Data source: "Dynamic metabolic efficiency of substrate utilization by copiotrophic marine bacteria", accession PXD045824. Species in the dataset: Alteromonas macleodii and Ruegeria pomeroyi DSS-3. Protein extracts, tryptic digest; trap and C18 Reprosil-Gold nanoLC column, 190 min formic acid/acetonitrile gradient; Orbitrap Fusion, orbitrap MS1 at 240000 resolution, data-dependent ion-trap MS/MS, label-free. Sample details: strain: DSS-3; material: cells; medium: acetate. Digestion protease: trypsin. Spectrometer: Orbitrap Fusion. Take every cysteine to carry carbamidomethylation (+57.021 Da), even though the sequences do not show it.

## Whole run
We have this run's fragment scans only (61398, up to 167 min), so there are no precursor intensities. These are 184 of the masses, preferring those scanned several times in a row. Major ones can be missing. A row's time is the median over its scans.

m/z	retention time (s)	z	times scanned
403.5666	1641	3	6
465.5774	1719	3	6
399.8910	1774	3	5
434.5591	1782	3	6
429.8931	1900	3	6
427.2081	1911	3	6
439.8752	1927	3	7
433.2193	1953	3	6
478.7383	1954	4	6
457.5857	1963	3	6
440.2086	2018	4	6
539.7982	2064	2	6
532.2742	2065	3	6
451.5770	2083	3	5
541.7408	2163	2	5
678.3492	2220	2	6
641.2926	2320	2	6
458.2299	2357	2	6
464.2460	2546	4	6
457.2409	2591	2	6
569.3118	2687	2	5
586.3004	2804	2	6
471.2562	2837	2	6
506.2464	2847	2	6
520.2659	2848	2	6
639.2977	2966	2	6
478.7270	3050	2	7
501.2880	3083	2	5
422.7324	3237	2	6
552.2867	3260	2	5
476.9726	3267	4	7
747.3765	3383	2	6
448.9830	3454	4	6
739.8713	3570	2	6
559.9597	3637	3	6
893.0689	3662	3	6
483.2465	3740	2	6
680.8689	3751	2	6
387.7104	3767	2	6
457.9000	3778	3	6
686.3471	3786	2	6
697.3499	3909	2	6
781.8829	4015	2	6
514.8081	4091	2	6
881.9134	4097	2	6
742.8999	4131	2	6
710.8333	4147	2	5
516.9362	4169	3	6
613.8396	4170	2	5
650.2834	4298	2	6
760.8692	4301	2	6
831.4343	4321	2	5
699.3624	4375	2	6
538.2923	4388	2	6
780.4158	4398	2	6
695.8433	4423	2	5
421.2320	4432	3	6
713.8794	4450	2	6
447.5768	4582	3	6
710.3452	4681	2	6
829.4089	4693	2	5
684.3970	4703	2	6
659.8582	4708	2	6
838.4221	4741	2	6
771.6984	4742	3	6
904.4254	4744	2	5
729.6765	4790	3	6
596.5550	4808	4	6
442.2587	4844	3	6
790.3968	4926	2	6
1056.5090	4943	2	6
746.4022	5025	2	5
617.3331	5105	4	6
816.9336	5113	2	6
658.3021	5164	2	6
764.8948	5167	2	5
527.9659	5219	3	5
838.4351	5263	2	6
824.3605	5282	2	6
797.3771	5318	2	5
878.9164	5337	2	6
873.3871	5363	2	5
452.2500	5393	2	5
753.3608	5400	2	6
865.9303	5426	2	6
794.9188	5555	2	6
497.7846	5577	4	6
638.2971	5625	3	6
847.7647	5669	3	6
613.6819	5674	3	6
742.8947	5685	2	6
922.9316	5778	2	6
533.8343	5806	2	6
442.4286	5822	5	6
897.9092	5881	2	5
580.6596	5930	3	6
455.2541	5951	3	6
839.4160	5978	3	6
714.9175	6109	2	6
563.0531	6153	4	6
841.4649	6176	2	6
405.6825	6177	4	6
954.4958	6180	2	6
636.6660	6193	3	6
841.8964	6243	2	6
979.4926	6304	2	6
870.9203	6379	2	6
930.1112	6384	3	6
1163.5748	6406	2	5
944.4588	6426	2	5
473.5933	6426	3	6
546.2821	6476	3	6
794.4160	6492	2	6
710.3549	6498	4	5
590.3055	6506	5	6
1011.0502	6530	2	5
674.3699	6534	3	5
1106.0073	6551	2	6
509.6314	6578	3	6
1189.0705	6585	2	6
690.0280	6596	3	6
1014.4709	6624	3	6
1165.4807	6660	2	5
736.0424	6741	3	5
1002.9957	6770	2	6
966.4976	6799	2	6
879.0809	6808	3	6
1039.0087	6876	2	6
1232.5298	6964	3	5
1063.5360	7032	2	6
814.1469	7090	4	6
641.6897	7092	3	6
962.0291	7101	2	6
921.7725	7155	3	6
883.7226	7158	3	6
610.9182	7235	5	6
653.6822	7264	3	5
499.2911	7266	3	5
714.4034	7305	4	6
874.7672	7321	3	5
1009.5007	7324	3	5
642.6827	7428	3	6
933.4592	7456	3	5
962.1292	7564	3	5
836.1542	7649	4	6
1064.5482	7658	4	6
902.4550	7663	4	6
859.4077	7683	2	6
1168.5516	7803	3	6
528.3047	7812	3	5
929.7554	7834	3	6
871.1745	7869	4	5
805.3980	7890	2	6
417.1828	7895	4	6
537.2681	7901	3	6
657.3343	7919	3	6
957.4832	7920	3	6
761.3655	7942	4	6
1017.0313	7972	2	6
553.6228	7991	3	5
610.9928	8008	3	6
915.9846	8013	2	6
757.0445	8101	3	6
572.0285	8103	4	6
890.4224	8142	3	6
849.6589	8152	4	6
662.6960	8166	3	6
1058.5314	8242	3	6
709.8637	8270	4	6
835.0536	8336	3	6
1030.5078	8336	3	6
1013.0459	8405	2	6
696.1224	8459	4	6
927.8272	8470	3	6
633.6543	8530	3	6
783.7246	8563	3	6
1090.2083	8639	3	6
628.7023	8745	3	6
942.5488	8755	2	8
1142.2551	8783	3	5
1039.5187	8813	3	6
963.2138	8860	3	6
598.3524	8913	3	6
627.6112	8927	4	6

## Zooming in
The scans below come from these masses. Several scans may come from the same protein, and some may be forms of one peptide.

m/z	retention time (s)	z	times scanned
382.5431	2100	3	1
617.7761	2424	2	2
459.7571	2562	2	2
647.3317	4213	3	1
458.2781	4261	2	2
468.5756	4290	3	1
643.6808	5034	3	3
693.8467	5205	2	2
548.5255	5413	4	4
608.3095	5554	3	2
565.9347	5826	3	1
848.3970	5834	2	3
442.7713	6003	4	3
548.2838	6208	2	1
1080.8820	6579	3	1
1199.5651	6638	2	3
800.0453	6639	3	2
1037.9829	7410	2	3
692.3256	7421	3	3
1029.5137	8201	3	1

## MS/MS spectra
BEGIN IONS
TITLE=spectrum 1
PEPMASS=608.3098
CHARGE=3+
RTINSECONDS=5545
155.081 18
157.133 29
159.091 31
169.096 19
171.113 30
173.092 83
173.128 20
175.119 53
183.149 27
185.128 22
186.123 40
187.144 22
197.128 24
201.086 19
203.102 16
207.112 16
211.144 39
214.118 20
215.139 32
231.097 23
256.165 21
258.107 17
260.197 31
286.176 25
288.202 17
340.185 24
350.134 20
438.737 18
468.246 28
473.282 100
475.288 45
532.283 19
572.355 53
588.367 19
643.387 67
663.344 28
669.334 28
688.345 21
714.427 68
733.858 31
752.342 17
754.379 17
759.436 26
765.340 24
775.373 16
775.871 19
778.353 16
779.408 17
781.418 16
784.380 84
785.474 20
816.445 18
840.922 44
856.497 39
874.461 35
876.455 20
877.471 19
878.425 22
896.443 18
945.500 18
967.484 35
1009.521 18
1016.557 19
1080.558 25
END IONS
Best candidate: AALTEEQLADGNLGSALK, carrying a sodium ion in place of a proton (+21.982 Da) at an undetermined site 90%
Protein: Polyribonucleotide nucleotidyltransferase (pnp, Q5LN23)
Identified fragments: 256.165 = b3; 260.197 = y2; 286.176 = y6-17^2+; 468.246 = b5-18; 475.288 = y5; 588.367 = y6; 669.334 = y13^2+; 733.858 = y14^2+; 759.436 = y8; 775.373 = y15-18^2+; 775.871 = y15-17^2+; 784.380 = y15^2+; 840.922 = y16^2+; 878.425 = y9-18; 896.443 = y9; 967.484 = y10; 1080.558 = y11

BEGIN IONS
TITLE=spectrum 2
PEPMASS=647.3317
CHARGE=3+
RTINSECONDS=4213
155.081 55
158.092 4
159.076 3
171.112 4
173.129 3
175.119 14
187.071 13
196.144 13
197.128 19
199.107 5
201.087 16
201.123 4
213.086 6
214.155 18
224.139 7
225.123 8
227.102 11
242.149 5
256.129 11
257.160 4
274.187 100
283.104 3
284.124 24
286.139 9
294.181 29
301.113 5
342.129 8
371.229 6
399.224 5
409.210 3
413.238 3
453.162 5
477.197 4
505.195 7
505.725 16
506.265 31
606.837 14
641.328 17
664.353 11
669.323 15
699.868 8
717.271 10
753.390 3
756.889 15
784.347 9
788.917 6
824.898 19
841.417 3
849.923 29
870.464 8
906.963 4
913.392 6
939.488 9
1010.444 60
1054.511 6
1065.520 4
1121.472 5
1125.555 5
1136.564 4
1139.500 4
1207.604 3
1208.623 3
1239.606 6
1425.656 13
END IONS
Best candidate: QLGENADSVRPGVEVDVR 90%
Protein: Aldehyde dehydrogenase family protein (SPO3191, Q5LNL2)
Identified fragments: 158.092 = y1-17; 175.119 = y1; 214.155 = a2; 224.139 = b2-18; 225.123 = b2-17; 242.149 = b2; 257.160 = y2-17; 274.187 = y2; 283.104 = int. GEN-18; 286.139 = int. GVE; 301.113 = int. GEN; 606.837 = y11^2+; 641.328 = p-18^3+; 664.353 = y12^2+; 699.868 = y13^2+; 756.889 = y14^2+; 824.898 = b16-18^2+; 849.923 = y16^2+; 870.464 = y8

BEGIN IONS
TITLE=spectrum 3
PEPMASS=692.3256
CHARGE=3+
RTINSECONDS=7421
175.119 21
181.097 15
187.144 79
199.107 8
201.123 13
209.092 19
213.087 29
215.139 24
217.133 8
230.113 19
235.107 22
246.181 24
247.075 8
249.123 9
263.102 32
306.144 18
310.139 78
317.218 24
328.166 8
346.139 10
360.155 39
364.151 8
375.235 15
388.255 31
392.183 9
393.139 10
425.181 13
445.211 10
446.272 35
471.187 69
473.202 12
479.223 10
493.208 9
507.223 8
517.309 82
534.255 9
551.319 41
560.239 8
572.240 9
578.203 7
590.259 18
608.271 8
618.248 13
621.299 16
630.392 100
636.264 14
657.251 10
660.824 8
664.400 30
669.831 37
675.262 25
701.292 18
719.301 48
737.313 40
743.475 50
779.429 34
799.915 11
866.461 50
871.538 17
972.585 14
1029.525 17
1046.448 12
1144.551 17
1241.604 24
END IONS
Best candidate: EPFDFTPPDYSDLYAAVK 99%
Protein: Polyribonucleotide nucleotidyltransferase (pnp, Q5LN23)
Identified fragments: 199.107 = a2; 209.092 = b2-18; 246.181 = y2; 306.144 = int. YAA; 310.139 = int. PPD; 317.218 = y3; 346.139 = int. DFT-18; 360.155 = int. PFD; 364.151 = int. DFT; 388.255 = y4; 392.183 = int. DLY; 471.187 = b4-18; 473.202 = int. PPDY; 507.223 = int. PFDF; 551.319 = y5; 560.239 = int. PPDYS; 608.271 = a5; 621.299 = y11^2+; 636.264 = b5; 660.824 = y12-18^2+; 664.400 = y6; 669.831 = y12^2+; 675.262 = int. PPDYSD; 719.301 = b6-18; 737.313 = b6; 779.429 = y7; 866.461 = y8; 1029.525 = y9; 1046.448 = b9; 1144.551 = y10; 1241.604 = y11

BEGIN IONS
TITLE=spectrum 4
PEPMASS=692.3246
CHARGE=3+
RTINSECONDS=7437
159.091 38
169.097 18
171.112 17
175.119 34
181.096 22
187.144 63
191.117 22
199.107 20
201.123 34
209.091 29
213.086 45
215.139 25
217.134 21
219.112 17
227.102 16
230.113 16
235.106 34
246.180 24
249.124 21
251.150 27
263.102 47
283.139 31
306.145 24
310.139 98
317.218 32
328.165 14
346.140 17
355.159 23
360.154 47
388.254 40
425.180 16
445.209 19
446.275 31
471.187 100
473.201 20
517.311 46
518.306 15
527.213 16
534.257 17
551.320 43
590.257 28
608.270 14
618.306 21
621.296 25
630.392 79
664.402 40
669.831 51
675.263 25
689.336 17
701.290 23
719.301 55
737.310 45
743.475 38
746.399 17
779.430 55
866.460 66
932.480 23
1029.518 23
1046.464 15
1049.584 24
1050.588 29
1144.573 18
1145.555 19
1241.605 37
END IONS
The same precursor as scan 3 and at about the same time. The peaks in common include scan 3's y4, y5, y6, y7, y8, y9, y11 and y12^2+.
Best candidate: EPFDFTPPDYSDLYAAVK 99%
Protein: Polyribonucleotide nucleotidyltransferase (pnp, Q5LN23)
Identified fragments: 199.107 = a2; 209.091 = b2-18; 227.102 = b2; 246.180 = y2; 306.145 = int. YAA; 310.139 = int. PPD; 317.218 = y3; 360.154 = int. PFD; 388.254 = y4; 471.187 = b4-18; 473.201 = int. PPDY; 551.320 = y5; 608.270 = int. PFDFT; 664.402 = y6; 669.831 = y12^2+; 675.263 = int. PPDYSD; 719.301 = b6-18; 737.310 = b6; 779.430 = y7; 866.460 = y8; 1029.518 = y9; 1241.605 = y11

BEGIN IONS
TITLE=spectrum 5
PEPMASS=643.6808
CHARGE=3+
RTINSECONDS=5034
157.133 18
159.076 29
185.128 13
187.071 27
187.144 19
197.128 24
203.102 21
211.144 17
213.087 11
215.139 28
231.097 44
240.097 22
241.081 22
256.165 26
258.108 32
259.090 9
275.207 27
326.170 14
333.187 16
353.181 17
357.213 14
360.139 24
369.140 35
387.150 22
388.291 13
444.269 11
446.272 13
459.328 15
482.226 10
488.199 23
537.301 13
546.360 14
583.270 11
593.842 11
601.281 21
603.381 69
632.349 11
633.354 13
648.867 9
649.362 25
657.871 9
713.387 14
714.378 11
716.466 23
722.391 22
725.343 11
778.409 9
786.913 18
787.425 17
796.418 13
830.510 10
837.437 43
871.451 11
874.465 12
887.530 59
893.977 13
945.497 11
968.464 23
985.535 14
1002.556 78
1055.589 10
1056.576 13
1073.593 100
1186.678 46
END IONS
Against scan 1, this peptide measures about 106.11 Da heavier. Shared peaks include scan 1's b3. Moved by the same mass, divided by the ion's charge: scan 1's y9 to 1002.556 (y10 here), y10 to 1073.593 (y11 here), y11 to 1186.678 (y12 here), y13^2+ to 722.391 (y14^2+ here), y14^2+ to 786.913 (y15^2+ here).
Best candidate: AALTEEQLADGNLGSALKK 99%
Protein: Polyribonucleotide nucleotidyltransferase (pnp, Q5LN23)
Identified fragments: 157.133 = int. AL-28; 159.076 = int. SA; 185.128 = int. AL; 187.071 = int. AD; 187.144 = int. LT-28; 197.128 = int. LT-18; 203.102 = int. TE-28; 213.087 = int. TE-18; 215.139 = int. LT; 231.097 = int. TE; 240.097 = int. EQ-18; 241.081 = int. EE-18; 256.165 = b3; 258.108 = int. EQ; 259.090 = int. EE; 275.207 = y2; 357.213 = b4; 360.139 = int. TEE; 369.140 = int. EEQ-18; 387.150 = int. EEQ; 388.291 = y3; 444.269 = y9^2+; 459.328 = y4; 488.199 = int. TEEQ; 537.301 = y11^2+; 546.360 = y5; 593.842 = y12^2+; 603.381 = y6; 648.867 = y13-18^2+; 649.362 = y13-17^2+; 657.871 = y13^2+; 713.387 = y14-18^2+; 716.466 = y7; 722.391 = y14^2+; 725.343 = b7-18; 786.913 = y15^2+; 830.510 = y8; 837.437 = y16^2+; 887.530 = y9; 893.977 = y17^2+; 985.535 = y10-17; 1002.556 = y10; 1055.589 = y11-18; 1056.576 = y11-17; 1073.593 = y11; 1186.678 = y12

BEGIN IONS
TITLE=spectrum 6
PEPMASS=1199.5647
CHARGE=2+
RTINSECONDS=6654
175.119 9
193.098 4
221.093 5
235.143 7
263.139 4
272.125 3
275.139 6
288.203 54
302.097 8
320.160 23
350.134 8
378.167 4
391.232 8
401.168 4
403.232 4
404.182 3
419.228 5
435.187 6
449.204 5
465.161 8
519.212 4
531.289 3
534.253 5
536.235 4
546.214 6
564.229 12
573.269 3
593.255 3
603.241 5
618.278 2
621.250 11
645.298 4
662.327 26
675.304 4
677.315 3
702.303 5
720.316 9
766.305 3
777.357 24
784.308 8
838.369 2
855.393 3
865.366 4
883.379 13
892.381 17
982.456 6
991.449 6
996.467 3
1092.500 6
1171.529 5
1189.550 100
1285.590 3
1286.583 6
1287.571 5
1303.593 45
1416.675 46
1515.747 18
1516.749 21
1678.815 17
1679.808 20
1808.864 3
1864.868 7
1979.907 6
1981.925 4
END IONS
Best candidate: VGYVDGEYVLNPTVDDMQDLR 99%
Protein: Polyribonucleotide nucleotidyltransferase (pnp, Q5LN23)
Identified fragments: 175.119 = y1; 193.098 = int. GY-28; 221.093 = int. GY; 235.143 = int. YV-28; 263.139 = int. YV; 272.125 = int. VDG; 288.203 = y2; 302.097 = int. DGE; 320.160 = b3; 350.134 = int. GEY; 378.167 = int. YVD; 391.232 = a4; 401.168 = int. VDGE; 403.232 = y3; 419.228 = b4; 435.187 = int. GYVD; 449.204 = int. GEYV; 465.161 = int. DGEY; 531.289 = y4; 534.253 = b5; 573.269 = b6-18; 645.298 = y5-17; 662.327 = y5; 702.303 = b7-18; 720.316 = b7; 777.357 = y6; 855.393 = a8; 865.366 = b8-18; 883.379 = b8; 892.381 = y7; 982.456 = b9; 991.449 = y8; 1092.500 = y9; 1171.529 = y10-18; 1189.550 = y10; 1285.590 = y11-18; 1303.593 = y11; 1416.675 = y12; 1515.747 = y13; 1516.749 = y13 isotope; 1678.815 = y14; 1679.808 = y14 isotope; 1864.868 = y16; 1979.907 = y17

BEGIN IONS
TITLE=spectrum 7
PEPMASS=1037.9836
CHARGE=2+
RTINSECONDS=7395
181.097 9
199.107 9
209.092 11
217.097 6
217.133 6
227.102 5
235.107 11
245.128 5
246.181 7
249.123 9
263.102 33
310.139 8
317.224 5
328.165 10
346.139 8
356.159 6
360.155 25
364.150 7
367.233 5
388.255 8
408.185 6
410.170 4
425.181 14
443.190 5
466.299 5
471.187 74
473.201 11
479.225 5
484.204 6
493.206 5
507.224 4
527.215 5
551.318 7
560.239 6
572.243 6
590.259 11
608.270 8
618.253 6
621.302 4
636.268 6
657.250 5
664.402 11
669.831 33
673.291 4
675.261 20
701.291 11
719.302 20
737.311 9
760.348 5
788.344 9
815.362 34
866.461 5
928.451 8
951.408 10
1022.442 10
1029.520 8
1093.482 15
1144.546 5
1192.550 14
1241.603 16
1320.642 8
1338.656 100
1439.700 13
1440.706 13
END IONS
Same neutral mass as scan 4, in a different charge state. Recurring here: scan 4's y2, y4, y5, y6, y8, y9, y11 and y12^2+.
Best candidate: EPFDFTPPDYSDLYAAVK 99%
Protein: Polyribonucleotide nucleotidyltransferase (pnp, Q5LN23)
Identified fragments: 199.107 = a2; 209.092 = b2-18; 217.133 = int. PF-28; 227.102 = b2; 235.107 = int. YA; 245.128 = int. PF; 246.181 = y2; 249.123 = int. FT; 263.102 = int. FD; 310.139 = int. PPD; 346.139 = int. DFT-18; 356.159 = b3-18; 360.155 = int. PFD; 364.150 = int. DFT; 388.255 = y4; 410.170 = int. FDF; 471.187 = b4-18; 473.201 = int. PPDY; 507.224 = int. PFDF; 551.318 = y5; 608.270 = a5; 618.253 = b5-18; 621.302 = y11^2+; 636.268 = b5; 664.402 = y6; 669.831 = y12^2+; 675.261 = int. PPDYSD; 719.302 = b6-18; 737.311 = b6; 866.461 = y8; 1029.520 = y9; 1144.546 = y10; 1241.603 = y11; 1320.642 = y12-18; 1338.656 = y12; 1439.700 = y13; 1440.706 = y13 isotope

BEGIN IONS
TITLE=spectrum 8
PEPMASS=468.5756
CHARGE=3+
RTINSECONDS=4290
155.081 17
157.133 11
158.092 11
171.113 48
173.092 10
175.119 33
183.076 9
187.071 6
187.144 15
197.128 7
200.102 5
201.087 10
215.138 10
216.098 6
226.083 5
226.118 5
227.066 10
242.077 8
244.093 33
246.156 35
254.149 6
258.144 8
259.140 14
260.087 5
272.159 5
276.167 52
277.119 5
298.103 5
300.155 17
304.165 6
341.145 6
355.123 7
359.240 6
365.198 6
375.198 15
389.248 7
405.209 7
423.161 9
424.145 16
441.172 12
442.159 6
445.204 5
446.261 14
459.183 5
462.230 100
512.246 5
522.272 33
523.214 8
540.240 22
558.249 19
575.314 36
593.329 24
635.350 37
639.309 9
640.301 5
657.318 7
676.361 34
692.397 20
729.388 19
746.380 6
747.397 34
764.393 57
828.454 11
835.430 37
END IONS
Best candidate: QADGSVVATLGETR 99%
Protein: Polyribonucleotide nucleotidyltransferase (pnp, Q5LN23)
Identified fragments: 155.081 = int. AT-18; 158.092 = y1-17; 173.092 = int. AT; 175.119 = y1; 183.076 = b2-17; 187.071 = int. AD; 187.144 = int. TL-28; 197.128 = int. TL-18; 200.102 = b2; 215.138 = int. TL; 242.077 = int. DGS-18; 244.093 = int. ADG; 254.149 = int. VAT-18; 259.140 = y2-17; 260.087 = int. DGS; 272.159 = int. VAT; 276.167 = y2; 298.103 = b3-17; 355.123 = b4-17; 365.198 = y7-18^2+; 405.209 = y3; 441.172 = b5-18; 442.159 = b5-17; 445.204 = y4-17; 459.183 = b5; 462.230 = y4; 540.240 = b6-18; 558.249 = b6; 575.314 = y5; 639.309 = b7-18; 657.318 = b7; 676.361 = y6; 729.388 = y7-18; 747.397 = y7; 828.454 = y8-18
Further peaks fit a co-eluting peptide: VAELFEAR/2 at m/z 467.75, with 171.113 = b2; 246.156 = y2; 300.155 = b3; 375.198 = y3; 635.350 = y5; 764.393 = y6; 835.430 = y7

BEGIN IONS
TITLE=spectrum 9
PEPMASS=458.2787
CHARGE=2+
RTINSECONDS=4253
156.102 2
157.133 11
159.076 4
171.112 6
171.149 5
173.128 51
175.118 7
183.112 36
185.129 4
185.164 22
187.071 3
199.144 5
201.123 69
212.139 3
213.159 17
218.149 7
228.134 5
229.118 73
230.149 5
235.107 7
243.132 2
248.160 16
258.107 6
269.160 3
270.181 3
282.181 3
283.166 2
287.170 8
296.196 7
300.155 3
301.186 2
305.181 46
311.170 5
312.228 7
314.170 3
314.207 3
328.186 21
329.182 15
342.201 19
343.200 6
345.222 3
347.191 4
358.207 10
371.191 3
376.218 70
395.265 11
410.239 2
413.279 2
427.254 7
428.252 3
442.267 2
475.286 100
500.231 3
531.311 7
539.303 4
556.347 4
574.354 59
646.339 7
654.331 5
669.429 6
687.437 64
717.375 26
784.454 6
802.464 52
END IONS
Best candidate: LDLVVAGTK 99%
Protein: Polyribonucleotide nucleotidyltransferase (pnp, Q5LN23)
Identified fragments: 159.076 = int. GT; 171.112 = int. VA; 171.149 = int. VV-28; 185.164 = int. LV-28; 199.144 = int. VV; 201.123 = a2; 213.159 = int. LV; 228.134 = int. VAG; 229.118 = b2; 230.149 = y2-18; 248.160 = y2; 270.181 = int. VVA; 287.170 = y3-18; 305.181 = y3; 312.228 = int. LVV; 314.207 = a3; 328.186 = int. DLV; 329.182 = int. VAGT; 342.201 = b3; 358.207 = y4-18; 376.218 = y4; 427.254 = int. DLVV; 475.286 = y5; 556.347 = y6-18; 574.354 = y6; 669.429 = y7-18; 687.437 = y7; 784.454 = y8-18; 802.464 = y8

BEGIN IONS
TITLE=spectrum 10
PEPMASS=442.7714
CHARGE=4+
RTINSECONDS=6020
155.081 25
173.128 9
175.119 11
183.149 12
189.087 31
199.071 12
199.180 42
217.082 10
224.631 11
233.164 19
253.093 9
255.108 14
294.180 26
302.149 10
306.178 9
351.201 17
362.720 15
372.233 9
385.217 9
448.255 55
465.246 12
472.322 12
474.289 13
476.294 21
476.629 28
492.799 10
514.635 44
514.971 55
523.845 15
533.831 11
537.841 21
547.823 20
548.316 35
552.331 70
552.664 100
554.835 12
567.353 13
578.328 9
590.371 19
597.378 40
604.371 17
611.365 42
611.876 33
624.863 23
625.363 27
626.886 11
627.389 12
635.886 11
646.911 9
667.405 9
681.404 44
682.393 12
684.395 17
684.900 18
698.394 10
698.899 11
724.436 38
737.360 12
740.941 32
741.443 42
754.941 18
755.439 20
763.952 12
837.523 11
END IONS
Best candidate: LIDRPIRPLFVPGFK 99%
Protein: Polyribonucleotide nucleotidyltransferase (pnp, Q5LN23)
Identified fragments: 199.180 = a2; 224.631 = y4^2+; 294.180 = y2; 302.149 = int. PGF; 351.201 = y3; 385.217 = int. IDR; 448.255 = y4; 476.294 = y12^3+; 476.629 = y12^3+ isotope; 514.635 = y13^3+; 514.971 = y13^3+ isotope; 537.841 = b9^2+; 552.331 = y14^3+; 552.664 = y14^3+ isotope; 578.328 = b5-17; 635.886 = y11^2+

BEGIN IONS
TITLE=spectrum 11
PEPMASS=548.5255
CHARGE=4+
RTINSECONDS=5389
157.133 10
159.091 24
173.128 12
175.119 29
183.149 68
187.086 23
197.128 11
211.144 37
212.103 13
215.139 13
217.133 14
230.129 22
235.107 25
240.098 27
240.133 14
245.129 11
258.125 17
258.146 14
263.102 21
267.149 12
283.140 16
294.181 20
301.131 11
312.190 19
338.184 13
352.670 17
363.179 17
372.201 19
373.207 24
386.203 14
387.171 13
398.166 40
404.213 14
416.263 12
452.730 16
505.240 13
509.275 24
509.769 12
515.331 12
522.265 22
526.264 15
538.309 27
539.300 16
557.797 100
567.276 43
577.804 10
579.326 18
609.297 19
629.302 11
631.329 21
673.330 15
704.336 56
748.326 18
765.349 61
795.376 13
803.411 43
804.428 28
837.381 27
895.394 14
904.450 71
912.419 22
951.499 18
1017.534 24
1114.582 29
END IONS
Best candidate: EQKPGQDFFPLTVHYQEK 99%
Protein: Polyribonucleotide nucleotidyltransferase (pnp, Q5LN23)
Identified fragments: 183.149 = int. PL-28; 197.128 = int. LT-18; 211.144 = int. PL; 215.139 = int. LT; 217.133 = int. FP-28; 235.107 = int. DF-28; 240.098 = b2-18; 245.129 = int. FP; 258.146 = y2-18; 263.102 = int. DF; 283.140 = int. PGQ; 294.181 = int. PLT-18; 301.131 = int. HY; 312.190 = int. PLT; 338.184 = int. TVH; 352.670 = y5^2+; 372.201 = y9^3+; 386.203 = b3; 398.166 = int. PGQD; 404.213 = y3; 452.730 = y7^2+; 509.275 = y8^2+; 522.265 = b5-18; 557.797 = y9^2+; 567.276 = y4; 631.329 = y10^2+; 704.336 = y5; 765.349 = b7-18; 803.411 = y6; 904.450 = y7; 912.419 = b8-18; 1017.534 = y8; 1114.582 = y9

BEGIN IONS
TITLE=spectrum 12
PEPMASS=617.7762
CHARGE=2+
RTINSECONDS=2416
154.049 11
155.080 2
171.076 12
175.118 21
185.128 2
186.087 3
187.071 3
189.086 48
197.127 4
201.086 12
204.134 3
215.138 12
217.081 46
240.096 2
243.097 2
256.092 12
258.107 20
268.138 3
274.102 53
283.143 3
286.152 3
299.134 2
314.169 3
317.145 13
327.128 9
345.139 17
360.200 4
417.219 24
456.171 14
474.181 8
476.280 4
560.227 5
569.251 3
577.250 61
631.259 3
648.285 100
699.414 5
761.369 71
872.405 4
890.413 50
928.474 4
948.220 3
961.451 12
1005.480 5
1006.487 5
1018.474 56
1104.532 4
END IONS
Best candidate: SEGAELACGGQR 99%
Protein: Aldehyde dehydrogenase family protein (SPO3191, Q5LNL2)
Identified fragments: 175.118 = y1; 185.128 = int. LA; 186.087 = int. GQ; 187.071 = int. EG; 189.086 = a2; 201.086 = int. AE; 217.081 = b2; 240.096 = int. EGA-18; 256.092 = b3-18; 258.107 = int. EGA; 274.102 = b3; 286.152 = y2-17; 314.169 = int. AEL; 317.145 = a4; 327.128 = b4-18; 345.139 = b4; 360.200 = y3; 417.219 = y4; 456.171 = b5-18; 474.181 = b5; 560.227 = y5-17; 569.251 = b6-18; 577.250 = y5; 631.259 = y6-17; 648.285 = y6; 761.369 = y7; 872.405 = y8-18; 890.413 = y8; 961.451 = y9; 1018.474 = y10

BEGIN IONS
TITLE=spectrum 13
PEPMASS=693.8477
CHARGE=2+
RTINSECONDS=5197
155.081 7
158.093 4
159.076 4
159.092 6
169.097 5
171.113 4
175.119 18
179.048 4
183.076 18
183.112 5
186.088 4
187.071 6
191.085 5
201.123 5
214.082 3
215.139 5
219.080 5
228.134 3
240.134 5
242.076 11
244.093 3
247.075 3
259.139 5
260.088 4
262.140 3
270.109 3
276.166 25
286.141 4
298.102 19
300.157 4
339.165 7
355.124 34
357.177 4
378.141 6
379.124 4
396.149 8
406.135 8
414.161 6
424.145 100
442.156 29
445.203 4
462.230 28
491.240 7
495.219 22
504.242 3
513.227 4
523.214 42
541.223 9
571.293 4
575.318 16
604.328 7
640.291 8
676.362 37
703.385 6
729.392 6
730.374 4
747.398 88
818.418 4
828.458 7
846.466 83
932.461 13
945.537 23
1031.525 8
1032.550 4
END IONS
Against scan 8, the neutral mass is about 17.02 Da lighter. Recurring here: scan 8's y1, y2, y4, y5, y6 and y7. Shifted by that mass: that scan's b2 to 183.076, b5 to 442.156, b6 to 541.223, b7 to 640.291.
Best candidate: (-17.03)-QADGSVVATLGETR 99%
Protein: Polyribonucleotide nucleotidyltransferase (pnp, Q5LN23)
Identified fragments: 155.081 = a2; 158.093 = y1-17; 159.076 = int. AD-28; 171.113 = int. VA; 175.119 = y1; 183.076 = b2; 187.071 = int. AD; 215.139 = int. TL; 242.076 = int. DGS-18; 244.093 = int. ADG; 259.139 = y2-17; 260.088 = int. DGS; 270.109 = a3; 276.166 = y2; 298.102 = b3; 300.157 = int. LGE; 355.124 = b4; 414.161 = a5; 424.145 = b5-18; 442.156 = b5; 445.203 = y4-17; 462.230 = y4; 513.227 = a6; 523.214 = b6-18; 541.223 = b6; 575.318 = y5; 640.291 = b7; 676.362 = y6; 729.392 = y7-18; 730.374 = y7-17; 747.398 = y7; 828.458 = y8-18; 846.466 = y8; 945.537 = y9

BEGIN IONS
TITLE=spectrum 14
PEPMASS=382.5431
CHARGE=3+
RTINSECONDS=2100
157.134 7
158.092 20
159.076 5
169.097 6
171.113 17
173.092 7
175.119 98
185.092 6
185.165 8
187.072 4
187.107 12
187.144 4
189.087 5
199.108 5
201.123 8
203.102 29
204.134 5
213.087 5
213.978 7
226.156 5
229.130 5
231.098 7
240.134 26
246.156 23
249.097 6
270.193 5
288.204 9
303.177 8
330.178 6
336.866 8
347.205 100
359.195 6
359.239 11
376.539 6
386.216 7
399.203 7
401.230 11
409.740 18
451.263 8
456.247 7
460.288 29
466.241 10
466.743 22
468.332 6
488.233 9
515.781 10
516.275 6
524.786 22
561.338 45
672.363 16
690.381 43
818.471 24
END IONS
Best candidate: PTEKETLTAR 99%
Protein: Polyribonucleotide nucleotidyltransferase (pnp, Q5LN23)
Identified fragments: 158.092 = y1-17; 171.113 = a2; 173.092 = int. TA; 175.119 = y1; 199.108 = b2; 203.102 = int. TE-28; 213.087 = int. TE-18; 229.130 = y2-17; 231.098 = int. TE; 246.156 = y2; 330.178 = y3-17; 347.205 = y3; 359.195 = int. TEK; 376.539 = p-18^3+; 401.230 = y7-17^2+; 409.740 = y7^2+; 456.247 = b4; 460.288 = y4; 488.233 = int. TEKE; 515.781 = y9-18^2+; 516.275 = y9-17^2+; 524.786 = y9^2+; 561.338 = y5; 672.363 = y6-18; 690.381 = y6; 818.471 = y7

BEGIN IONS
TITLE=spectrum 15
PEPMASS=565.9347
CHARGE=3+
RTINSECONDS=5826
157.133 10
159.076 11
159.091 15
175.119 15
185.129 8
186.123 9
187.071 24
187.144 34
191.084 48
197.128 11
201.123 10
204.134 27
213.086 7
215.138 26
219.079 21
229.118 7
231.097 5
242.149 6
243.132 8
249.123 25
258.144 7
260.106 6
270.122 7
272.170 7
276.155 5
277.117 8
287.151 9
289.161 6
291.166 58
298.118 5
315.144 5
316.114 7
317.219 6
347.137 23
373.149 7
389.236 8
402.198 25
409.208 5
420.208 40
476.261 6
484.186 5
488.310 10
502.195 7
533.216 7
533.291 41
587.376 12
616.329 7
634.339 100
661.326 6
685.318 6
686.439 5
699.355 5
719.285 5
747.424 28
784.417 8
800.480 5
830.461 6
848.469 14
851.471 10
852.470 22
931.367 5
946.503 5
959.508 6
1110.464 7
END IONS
Best candidate: SMQWGEETLTLESGK 99%
Protein: Polyribonucleotide nucleotidyltransferase (pnp, Q5LN23)
Identified fragments: 159.076 = int. GE-28; 159.091 = W immonium; 186.123 = y2-18; 187.071 = int. GE; 187.144 = int. TL-28; 191.084 = a2; 197.128 = int. TL-18; 204.134 = y2; 213.086 = int. ET-18; 215.138 = int. TL; 219.079 = b2; 231.097 = int. ET; 243.132 = int. LE; 258.144 = y5-18^2+; 260.106 = int. MQ; 287.151 = int. QW-28; 291.166 = y3; 315.144 = int. QW; 316.114 = int. GEE; 347.137 = b3; 373.149 = int. WGE; 402.198 = y4-18; 420.208 = y4; 502.195 = int. WGEE; 533.216 = b4; 533.291 = y5; 616.329 = y6-18; 634.339 = y6; 719.285 = b6; 747.424 = y7; 830.461 = y8-18; 848.469 = y8; 931.367 = b8-18; 959.508 = y9-18

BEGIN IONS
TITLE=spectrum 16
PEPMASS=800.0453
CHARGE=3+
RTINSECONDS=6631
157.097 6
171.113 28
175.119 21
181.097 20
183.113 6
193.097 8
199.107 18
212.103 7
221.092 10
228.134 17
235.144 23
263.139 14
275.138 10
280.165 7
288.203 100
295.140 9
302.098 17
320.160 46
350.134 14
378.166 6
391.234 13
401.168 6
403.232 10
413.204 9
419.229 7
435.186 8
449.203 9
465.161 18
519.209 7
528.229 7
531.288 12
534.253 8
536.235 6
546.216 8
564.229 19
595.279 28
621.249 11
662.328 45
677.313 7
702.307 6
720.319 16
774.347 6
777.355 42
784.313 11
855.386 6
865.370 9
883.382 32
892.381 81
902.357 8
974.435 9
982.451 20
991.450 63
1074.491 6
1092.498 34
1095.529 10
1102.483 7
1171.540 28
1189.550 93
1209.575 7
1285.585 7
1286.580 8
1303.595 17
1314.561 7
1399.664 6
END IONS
Same neutral mass as scan 6, at another charge and at about the same time. The peaks in common include that scan's y4, y5, y6, y7, y8, y9, y10 and y11.
Best candidate: VGYVDGEYVLNPTVDDMQDLR 99%
Protein: Polyribonucleotide nucleotidyltransferase (pnp, Q5LN23)
Identified fragments: 157.097 = b2; 171.113 = int. PT-28; 175.119 = y1; 181.097 = int. PT-18; 193.097 = int. GY-28; 199.107 = int. PT; 212.103 = int. NP; 221.092 = int. GY; 228.134 = int. LN; 235.144 = int. YV-28; 263.139 = int. YV; 288.203 = y2; 302.098 = int. DGE; 320.160 = b3; 350.134 = int. GEY; 378.166 = int. YVD; 391.234 = a4; 401.168 = int. VDGE; 403.232 = y3; 413.204 = int. PTVD; 419.229 = b4; 435.186 = int. GYVD; 449.203 = int. GEYV; 465.161 = int. DGEY; 528.229 = int. PTVDD; 531.288 = y4; 534.253 = b5; 595.279 = y10^2+; 662.328 = y5; 702.307 = b7-18; 720.319 = b7; 777.355 = y6; 855.386 = a8; 865.370 = b8-18; 883.382 = b8; 892.381 = y7; 982.451 = b9; 991.450 = y8; 1074.491 = y9-18; 1092.498 = y9; 1095.529 = b10; 1171.540 = y10-18; 1189.550 = y10; 1209.575 = b11; 1285.585 = y11-18; 1286.580 = y11-18 isotope; 1303.595 = y11

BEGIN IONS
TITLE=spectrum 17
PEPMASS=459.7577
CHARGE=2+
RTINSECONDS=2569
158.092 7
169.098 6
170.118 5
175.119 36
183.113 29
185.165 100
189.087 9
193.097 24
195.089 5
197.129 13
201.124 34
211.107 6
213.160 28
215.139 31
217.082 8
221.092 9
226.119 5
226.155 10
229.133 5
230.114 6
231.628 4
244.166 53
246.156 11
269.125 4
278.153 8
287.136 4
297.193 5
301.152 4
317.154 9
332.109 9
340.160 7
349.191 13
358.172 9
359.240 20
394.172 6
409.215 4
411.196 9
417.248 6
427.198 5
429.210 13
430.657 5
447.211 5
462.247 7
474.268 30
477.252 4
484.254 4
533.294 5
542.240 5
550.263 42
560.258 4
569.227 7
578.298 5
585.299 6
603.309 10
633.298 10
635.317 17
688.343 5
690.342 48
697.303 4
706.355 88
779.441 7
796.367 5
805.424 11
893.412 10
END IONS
Best candidate: LVAGTQAMK 99%
Protein: Aldehyde dehydrogenase family protein (SPO3191, Q5LNL2)
Identified fragments: 185.165 = a2; 213.160 = b2; 230.114 = int. AGT; 269.125 = int. GTQ-18; 278.153 = y2; 287.136 = int. GTQ; 301.152 = int. TQA; 349.191 = y3; 358.172 = int. AGTQ; 477.252 = y4; 578.298 = y5; 635.317 = y6; 688.343 = y7-18; 706.355 = y7; 805.424 = y8

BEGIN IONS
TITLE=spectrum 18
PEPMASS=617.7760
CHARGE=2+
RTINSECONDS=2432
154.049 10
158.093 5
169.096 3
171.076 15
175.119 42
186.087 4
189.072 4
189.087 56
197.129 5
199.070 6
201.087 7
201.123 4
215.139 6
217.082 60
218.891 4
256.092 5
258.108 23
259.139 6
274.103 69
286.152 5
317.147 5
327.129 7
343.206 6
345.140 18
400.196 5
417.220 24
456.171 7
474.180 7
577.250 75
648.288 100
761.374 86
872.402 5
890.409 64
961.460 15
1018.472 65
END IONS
Same precursor as scan 12 and at about the same time. The peaks in common include that scan's y1, y4, y5, y6, y7, y8, y9 and y10.
Best candidate: SEGAELACGGQR 99%
Protein: Aldehyde dehydrogenase family protein (SPO3191, Q5LNL2)
Identified fragments: 158.093 = y1-17; 175.119 = y1; 186.087 = int. GQ; 189.087 = a2; 199.070 = b2-18; 201.087 = int. AE; 217.082 = b2; 256.092 = b3-18; 258.108 = int. EGA; 274.103 = b3; 286.152 = y2-17; 317.147 = a4; 327.129 = b4-18; 345.140 = b4; 400.196 = y4-17; 417.220 = y4; 456.171 = b5-18; 474.180 = b5; 577.250 = y5; 648.288 = y6; 761.374 = y7; 872.402 = y8-18; 890.409 = y8; 961.460 = y9; 1018.472 = y10

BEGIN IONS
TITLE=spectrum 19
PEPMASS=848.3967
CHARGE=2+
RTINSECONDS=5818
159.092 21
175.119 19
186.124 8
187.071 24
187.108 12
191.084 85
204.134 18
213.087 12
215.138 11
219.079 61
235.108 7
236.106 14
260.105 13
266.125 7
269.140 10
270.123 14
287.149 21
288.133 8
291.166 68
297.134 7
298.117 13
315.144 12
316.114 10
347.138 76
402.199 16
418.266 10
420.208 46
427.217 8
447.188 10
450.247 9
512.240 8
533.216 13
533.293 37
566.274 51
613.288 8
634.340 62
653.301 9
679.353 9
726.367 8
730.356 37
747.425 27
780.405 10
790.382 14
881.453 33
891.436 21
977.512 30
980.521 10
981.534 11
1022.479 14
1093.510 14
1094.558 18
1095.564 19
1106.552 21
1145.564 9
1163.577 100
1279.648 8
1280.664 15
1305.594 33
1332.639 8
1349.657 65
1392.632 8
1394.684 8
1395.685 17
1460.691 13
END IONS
The same neutral mass as scan 15, at another charge and at about the same time. Recurring here: scan 15's b3, b4, y2, y3, y4, y5, y6 and y7.
Best candidate: SMQWGEETLTLESGK 99%
Protein: Polyribonucleotide nucleotidyltransferase (pnp, Q5LN23)
Identified fragments: 159.092 = W immonium; 186.124 = y2-18; 187.071 = int. GE; 187.108 = y2-17; 191.084 = a2; 204.134 = y2; 215.138 = int. TL; 219.079 = b2; 260.105 = int. MQ; 287.149 = int. QW-28; 291.166 = y3; 315.144 = int. QW; 316.114 = int. GEE; 347.138 = b3; 402.199 = y4-18; 420.208 = y4; 533.216 = b4; 533.293 = y5; 634.340 = y6; 730.356 = y13-18^2+; 747.425 = y7; 977.512 = y9; 1106.552 = y10; 1145.564 = y11-18; 1163.577 = y11; 1332.639 = y12-17; 1349.657 = y12; 1460.691 = y13-17
Further peaks fit a co-eluting peptide: VSIDGQNVTTLPMYR/2 at m/z 847.43, with 175.119 = y1; 566.274 = y4; 679.353 = y5; 780.405 = y6; 881.453 = y7; 980.521 = y8; 1094.558 = y9; 1279.648 = y11

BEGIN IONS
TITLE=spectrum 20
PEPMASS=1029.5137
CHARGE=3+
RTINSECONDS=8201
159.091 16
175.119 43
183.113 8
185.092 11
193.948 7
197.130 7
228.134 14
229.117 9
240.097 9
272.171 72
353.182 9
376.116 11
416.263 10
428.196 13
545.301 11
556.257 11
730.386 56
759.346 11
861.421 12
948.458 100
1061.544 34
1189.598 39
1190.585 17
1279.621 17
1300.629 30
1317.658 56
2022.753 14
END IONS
Best candidate: unidentified
Part of the spectrum fits: TTEPMAQQLAWLGQNVQQLSMGQEQLR/3 at m/z 1029.18, with 175.119 = y1; 416.263 = y3; 545.301 = y4; 730.386 = y6; 861.421 = y7; 948.458 = y8; 1061.544 = y9; 1189.598 = y10; 1317.658 = y11

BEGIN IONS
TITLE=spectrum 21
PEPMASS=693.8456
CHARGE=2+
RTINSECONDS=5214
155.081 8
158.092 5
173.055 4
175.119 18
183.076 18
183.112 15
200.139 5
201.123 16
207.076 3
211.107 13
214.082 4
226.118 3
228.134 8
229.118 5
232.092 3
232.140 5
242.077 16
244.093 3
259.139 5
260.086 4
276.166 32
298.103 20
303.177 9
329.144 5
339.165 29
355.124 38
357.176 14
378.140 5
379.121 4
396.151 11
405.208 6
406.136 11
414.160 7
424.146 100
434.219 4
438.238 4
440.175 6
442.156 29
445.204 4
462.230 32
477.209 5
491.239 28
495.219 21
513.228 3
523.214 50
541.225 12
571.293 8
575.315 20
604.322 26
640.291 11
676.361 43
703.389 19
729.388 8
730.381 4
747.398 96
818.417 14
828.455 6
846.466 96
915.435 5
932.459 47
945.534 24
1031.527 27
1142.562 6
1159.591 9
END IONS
Same precursor as scan 13 and at about the same time. Recurring here: that scan's y1, y2, y4, y5, y6, y7, y8 and y9.
Best candidate: (-17.03)-QADGSVVATLGETR 99%
Protein: Polyribonucleotide nucleotidyltransferase (pnp, Q5LN23)
Identified fragments: 155.081 = a2; 158.092 = y1-17; 173.055 = int. DG; 175.119 = y1; 183.076 = b2; 242.077 = int. DGS-18; 244.093 = int. ADG; 259.139 = y2-17; 260.086 = int. DGS; 276.166 = y2; 298.103 = b3; 355.124 = b4; 405.208 = y3; 414.160 = a5; 424.146 = b5-18; 442.156 = b5; 445.204 = y4-17; 462.230 = y4; 513.228 = a6; 523.214 = b6-18; 541.225 = b6; 575.315 = y5; 640.291 = b7; 676.361 = y6; 729.388 = y7-18; 747.398 = y7; 828.455 = y8-18; 846.466 = y8; 945.534 = y9

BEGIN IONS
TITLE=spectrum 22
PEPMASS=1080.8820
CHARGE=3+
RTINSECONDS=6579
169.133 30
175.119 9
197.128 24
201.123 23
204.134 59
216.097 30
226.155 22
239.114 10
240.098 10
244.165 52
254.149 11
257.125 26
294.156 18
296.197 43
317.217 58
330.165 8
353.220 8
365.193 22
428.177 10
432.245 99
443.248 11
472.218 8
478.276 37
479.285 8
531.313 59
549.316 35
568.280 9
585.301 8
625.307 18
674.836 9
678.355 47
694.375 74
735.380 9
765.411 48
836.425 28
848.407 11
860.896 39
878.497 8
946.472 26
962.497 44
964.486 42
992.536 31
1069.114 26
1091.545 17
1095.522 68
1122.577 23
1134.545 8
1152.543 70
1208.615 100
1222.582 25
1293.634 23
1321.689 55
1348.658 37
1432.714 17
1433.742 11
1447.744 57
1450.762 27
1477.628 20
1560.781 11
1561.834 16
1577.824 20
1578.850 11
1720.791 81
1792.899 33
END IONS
Best candidate: VGHALAEGTQMGPVVSQQQLSENLAYVDLGK as its M+1 isotope 99%
Protein: Aldehyde dehydrogenase family protein (SPO3191, Q5LNL2)
Identified fragments: 169.133 = int. PV-28; 197.128 = int. PV; 201.123 = int. LS; 204.134 = y2; 216.097 = int. SQ; 254.149 = int. GPV; 257.125 = int. QQ; 294.156 = b3; 296.197 = int. PVV; 317.217 = y3; 330.165 = int. LSE; 353.220 = int. GPVV; 365.193 = b4; 432.245 = y4; 472.218 = int. SQQQ; 478.276 = b5; 531.313 = y5; 549.316 = b6; 625.307 = b13^2+; 674.836 = b14^2+; 678.355 = b7; 694.375 = y6; 735.380 = b8; 765.411 = y7; 836.425 = b9; 878.497 = y8; 946.472 = b10-18; 964.486 = b10; 992.536 = y9; 1095.522 = b11; 1134.545 = b12-18; 1152.543 = b12; 1208.615 = y11; 1321.689 = y12; 1348.658 = b14; 1432.714 = y13-17; 1447.744 = b15; 1560.781 = y14-17; 1577.824 = y14; 1792.899 = y16

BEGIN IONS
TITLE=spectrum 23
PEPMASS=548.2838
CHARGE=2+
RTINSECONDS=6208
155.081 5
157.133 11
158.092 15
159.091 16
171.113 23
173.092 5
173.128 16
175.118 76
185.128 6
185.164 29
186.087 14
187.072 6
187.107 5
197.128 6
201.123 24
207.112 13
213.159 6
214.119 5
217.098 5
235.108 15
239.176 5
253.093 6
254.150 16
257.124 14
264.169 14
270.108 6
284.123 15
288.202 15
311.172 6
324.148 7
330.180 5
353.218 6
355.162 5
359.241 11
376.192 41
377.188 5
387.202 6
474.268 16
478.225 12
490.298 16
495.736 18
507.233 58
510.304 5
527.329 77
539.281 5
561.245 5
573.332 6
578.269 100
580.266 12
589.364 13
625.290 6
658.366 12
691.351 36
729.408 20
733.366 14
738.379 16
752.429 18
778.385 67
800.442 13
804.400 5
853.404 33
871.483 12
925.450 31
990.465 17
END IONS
Best candidate: GLFSLAMGSGR 99%
Protein: Aldehyde dehydrogenase family protein (SPO3191, Q5LNL2)
Identified fragments: 157.133 = int. LA-28; 158.092 = y1-17; 171.113 = b2; 173.128 = int. SL-28; 175.118 = y1; 185.128 = int. LA; 201.123 = int. SL; 207.112 = int. FS-28; 217.098 = int. FS-18; 235.108 = int. FS; 376.192 = y4; 387.202 = b4-18; 507.233 = y5; 539.281 = p-18^2+; 561.245 = y6-17; 578.269 = y6; 691.351 = y7; 778.385 = y8; 925.450 = y9
Further peaks fit a co-eluting peptide: IVSLDTAAAAAMPGVVR/3 at m/z 547.97, with 213.159 = b2; 527.329 = y5; 658.366 = y6; 729.408 = y7; 800.442 = y8; 871.483 = y9

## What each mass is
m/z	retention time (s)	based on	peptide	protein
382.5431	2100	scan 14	PTEKETLTAR	pnp
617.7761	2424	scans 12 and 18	SEGAELACGGQR	Aldehyde dehydrogenase family protein (Q5LNL2)
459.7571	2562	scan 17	LVAGTQAMK	Aldehyde dehydrogenase family protein (Q5LNL2)
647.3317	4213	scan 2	QLGENADSVRPGVEVDVR	Aldehyde dehydrogenase family protein (Q5LNL2)
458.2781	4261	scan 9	LDLVVAGTK	pnp
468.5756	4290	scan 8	QADGSVVATLGETR	pnp
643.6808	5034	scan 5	AALTEEQLADGNLGSALKK	pnp
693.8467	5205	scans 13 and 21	(-17.03)-QADGSVVATLGETR	pnp
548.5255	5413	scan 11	EQKPGQDFFPLTVHYQEK	pnp
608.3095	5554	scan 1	AALTEEQLADGNLGSALK and a sodium ion in place of a proton (+21.982 Da), position not fixed by the fragments	pnp
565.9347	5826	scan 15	SMQWGEETLTLESGK	pnp
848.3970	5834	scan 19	SMQWGEETLTLESGK	pnp
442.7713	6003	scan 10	LIDRPIRPLFVPGFK	pnp
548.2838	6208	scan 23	GLFSLAMGSGR	Aldehyde dehydrogenase family protein (Q5LNL2)
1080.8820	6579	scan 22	VGHALAEGTQMGPVVSQQQLSENLAYVDLGK as its M+1 isotope	Aldehyde dehydrogenase family protein (Q5LNL2)
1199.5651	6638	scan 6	VGYVDGEYVLNPTVDDMQDLR	pnp
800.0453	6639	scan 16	VGYVDGEYVLNPTVDDMQDLR	pnp
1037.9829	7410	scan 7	EPFDFTPPDYSDLYAAVK	pnp
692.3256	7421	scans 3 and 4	EPFDFTPPDYSDLYAAVK	pnp
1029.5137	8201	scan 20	no label	-

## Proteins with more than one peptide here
- Scans 1, 3, 4, 5, 6, 7, 8, 9, 10, 11, 13, 14, 15, 16, 19 and 21: 10 peptides of Polyribonucleotide nucleotidyltransferase (pnp, Q5LN23). These scans cover residues 8-22, 26-39, 49-66, 84-108, 154-174, 181-189, 235-252 and 284-302 of its 714 residues.
- Scans 2, 12, 17, 18, 22 and 23: 5 peptides of Aldehyde dehydrogenase family protein (SPO3191, Q5LNL2). These scans cover residues 119-136, 197-207 and 302-353 of its 483 residues.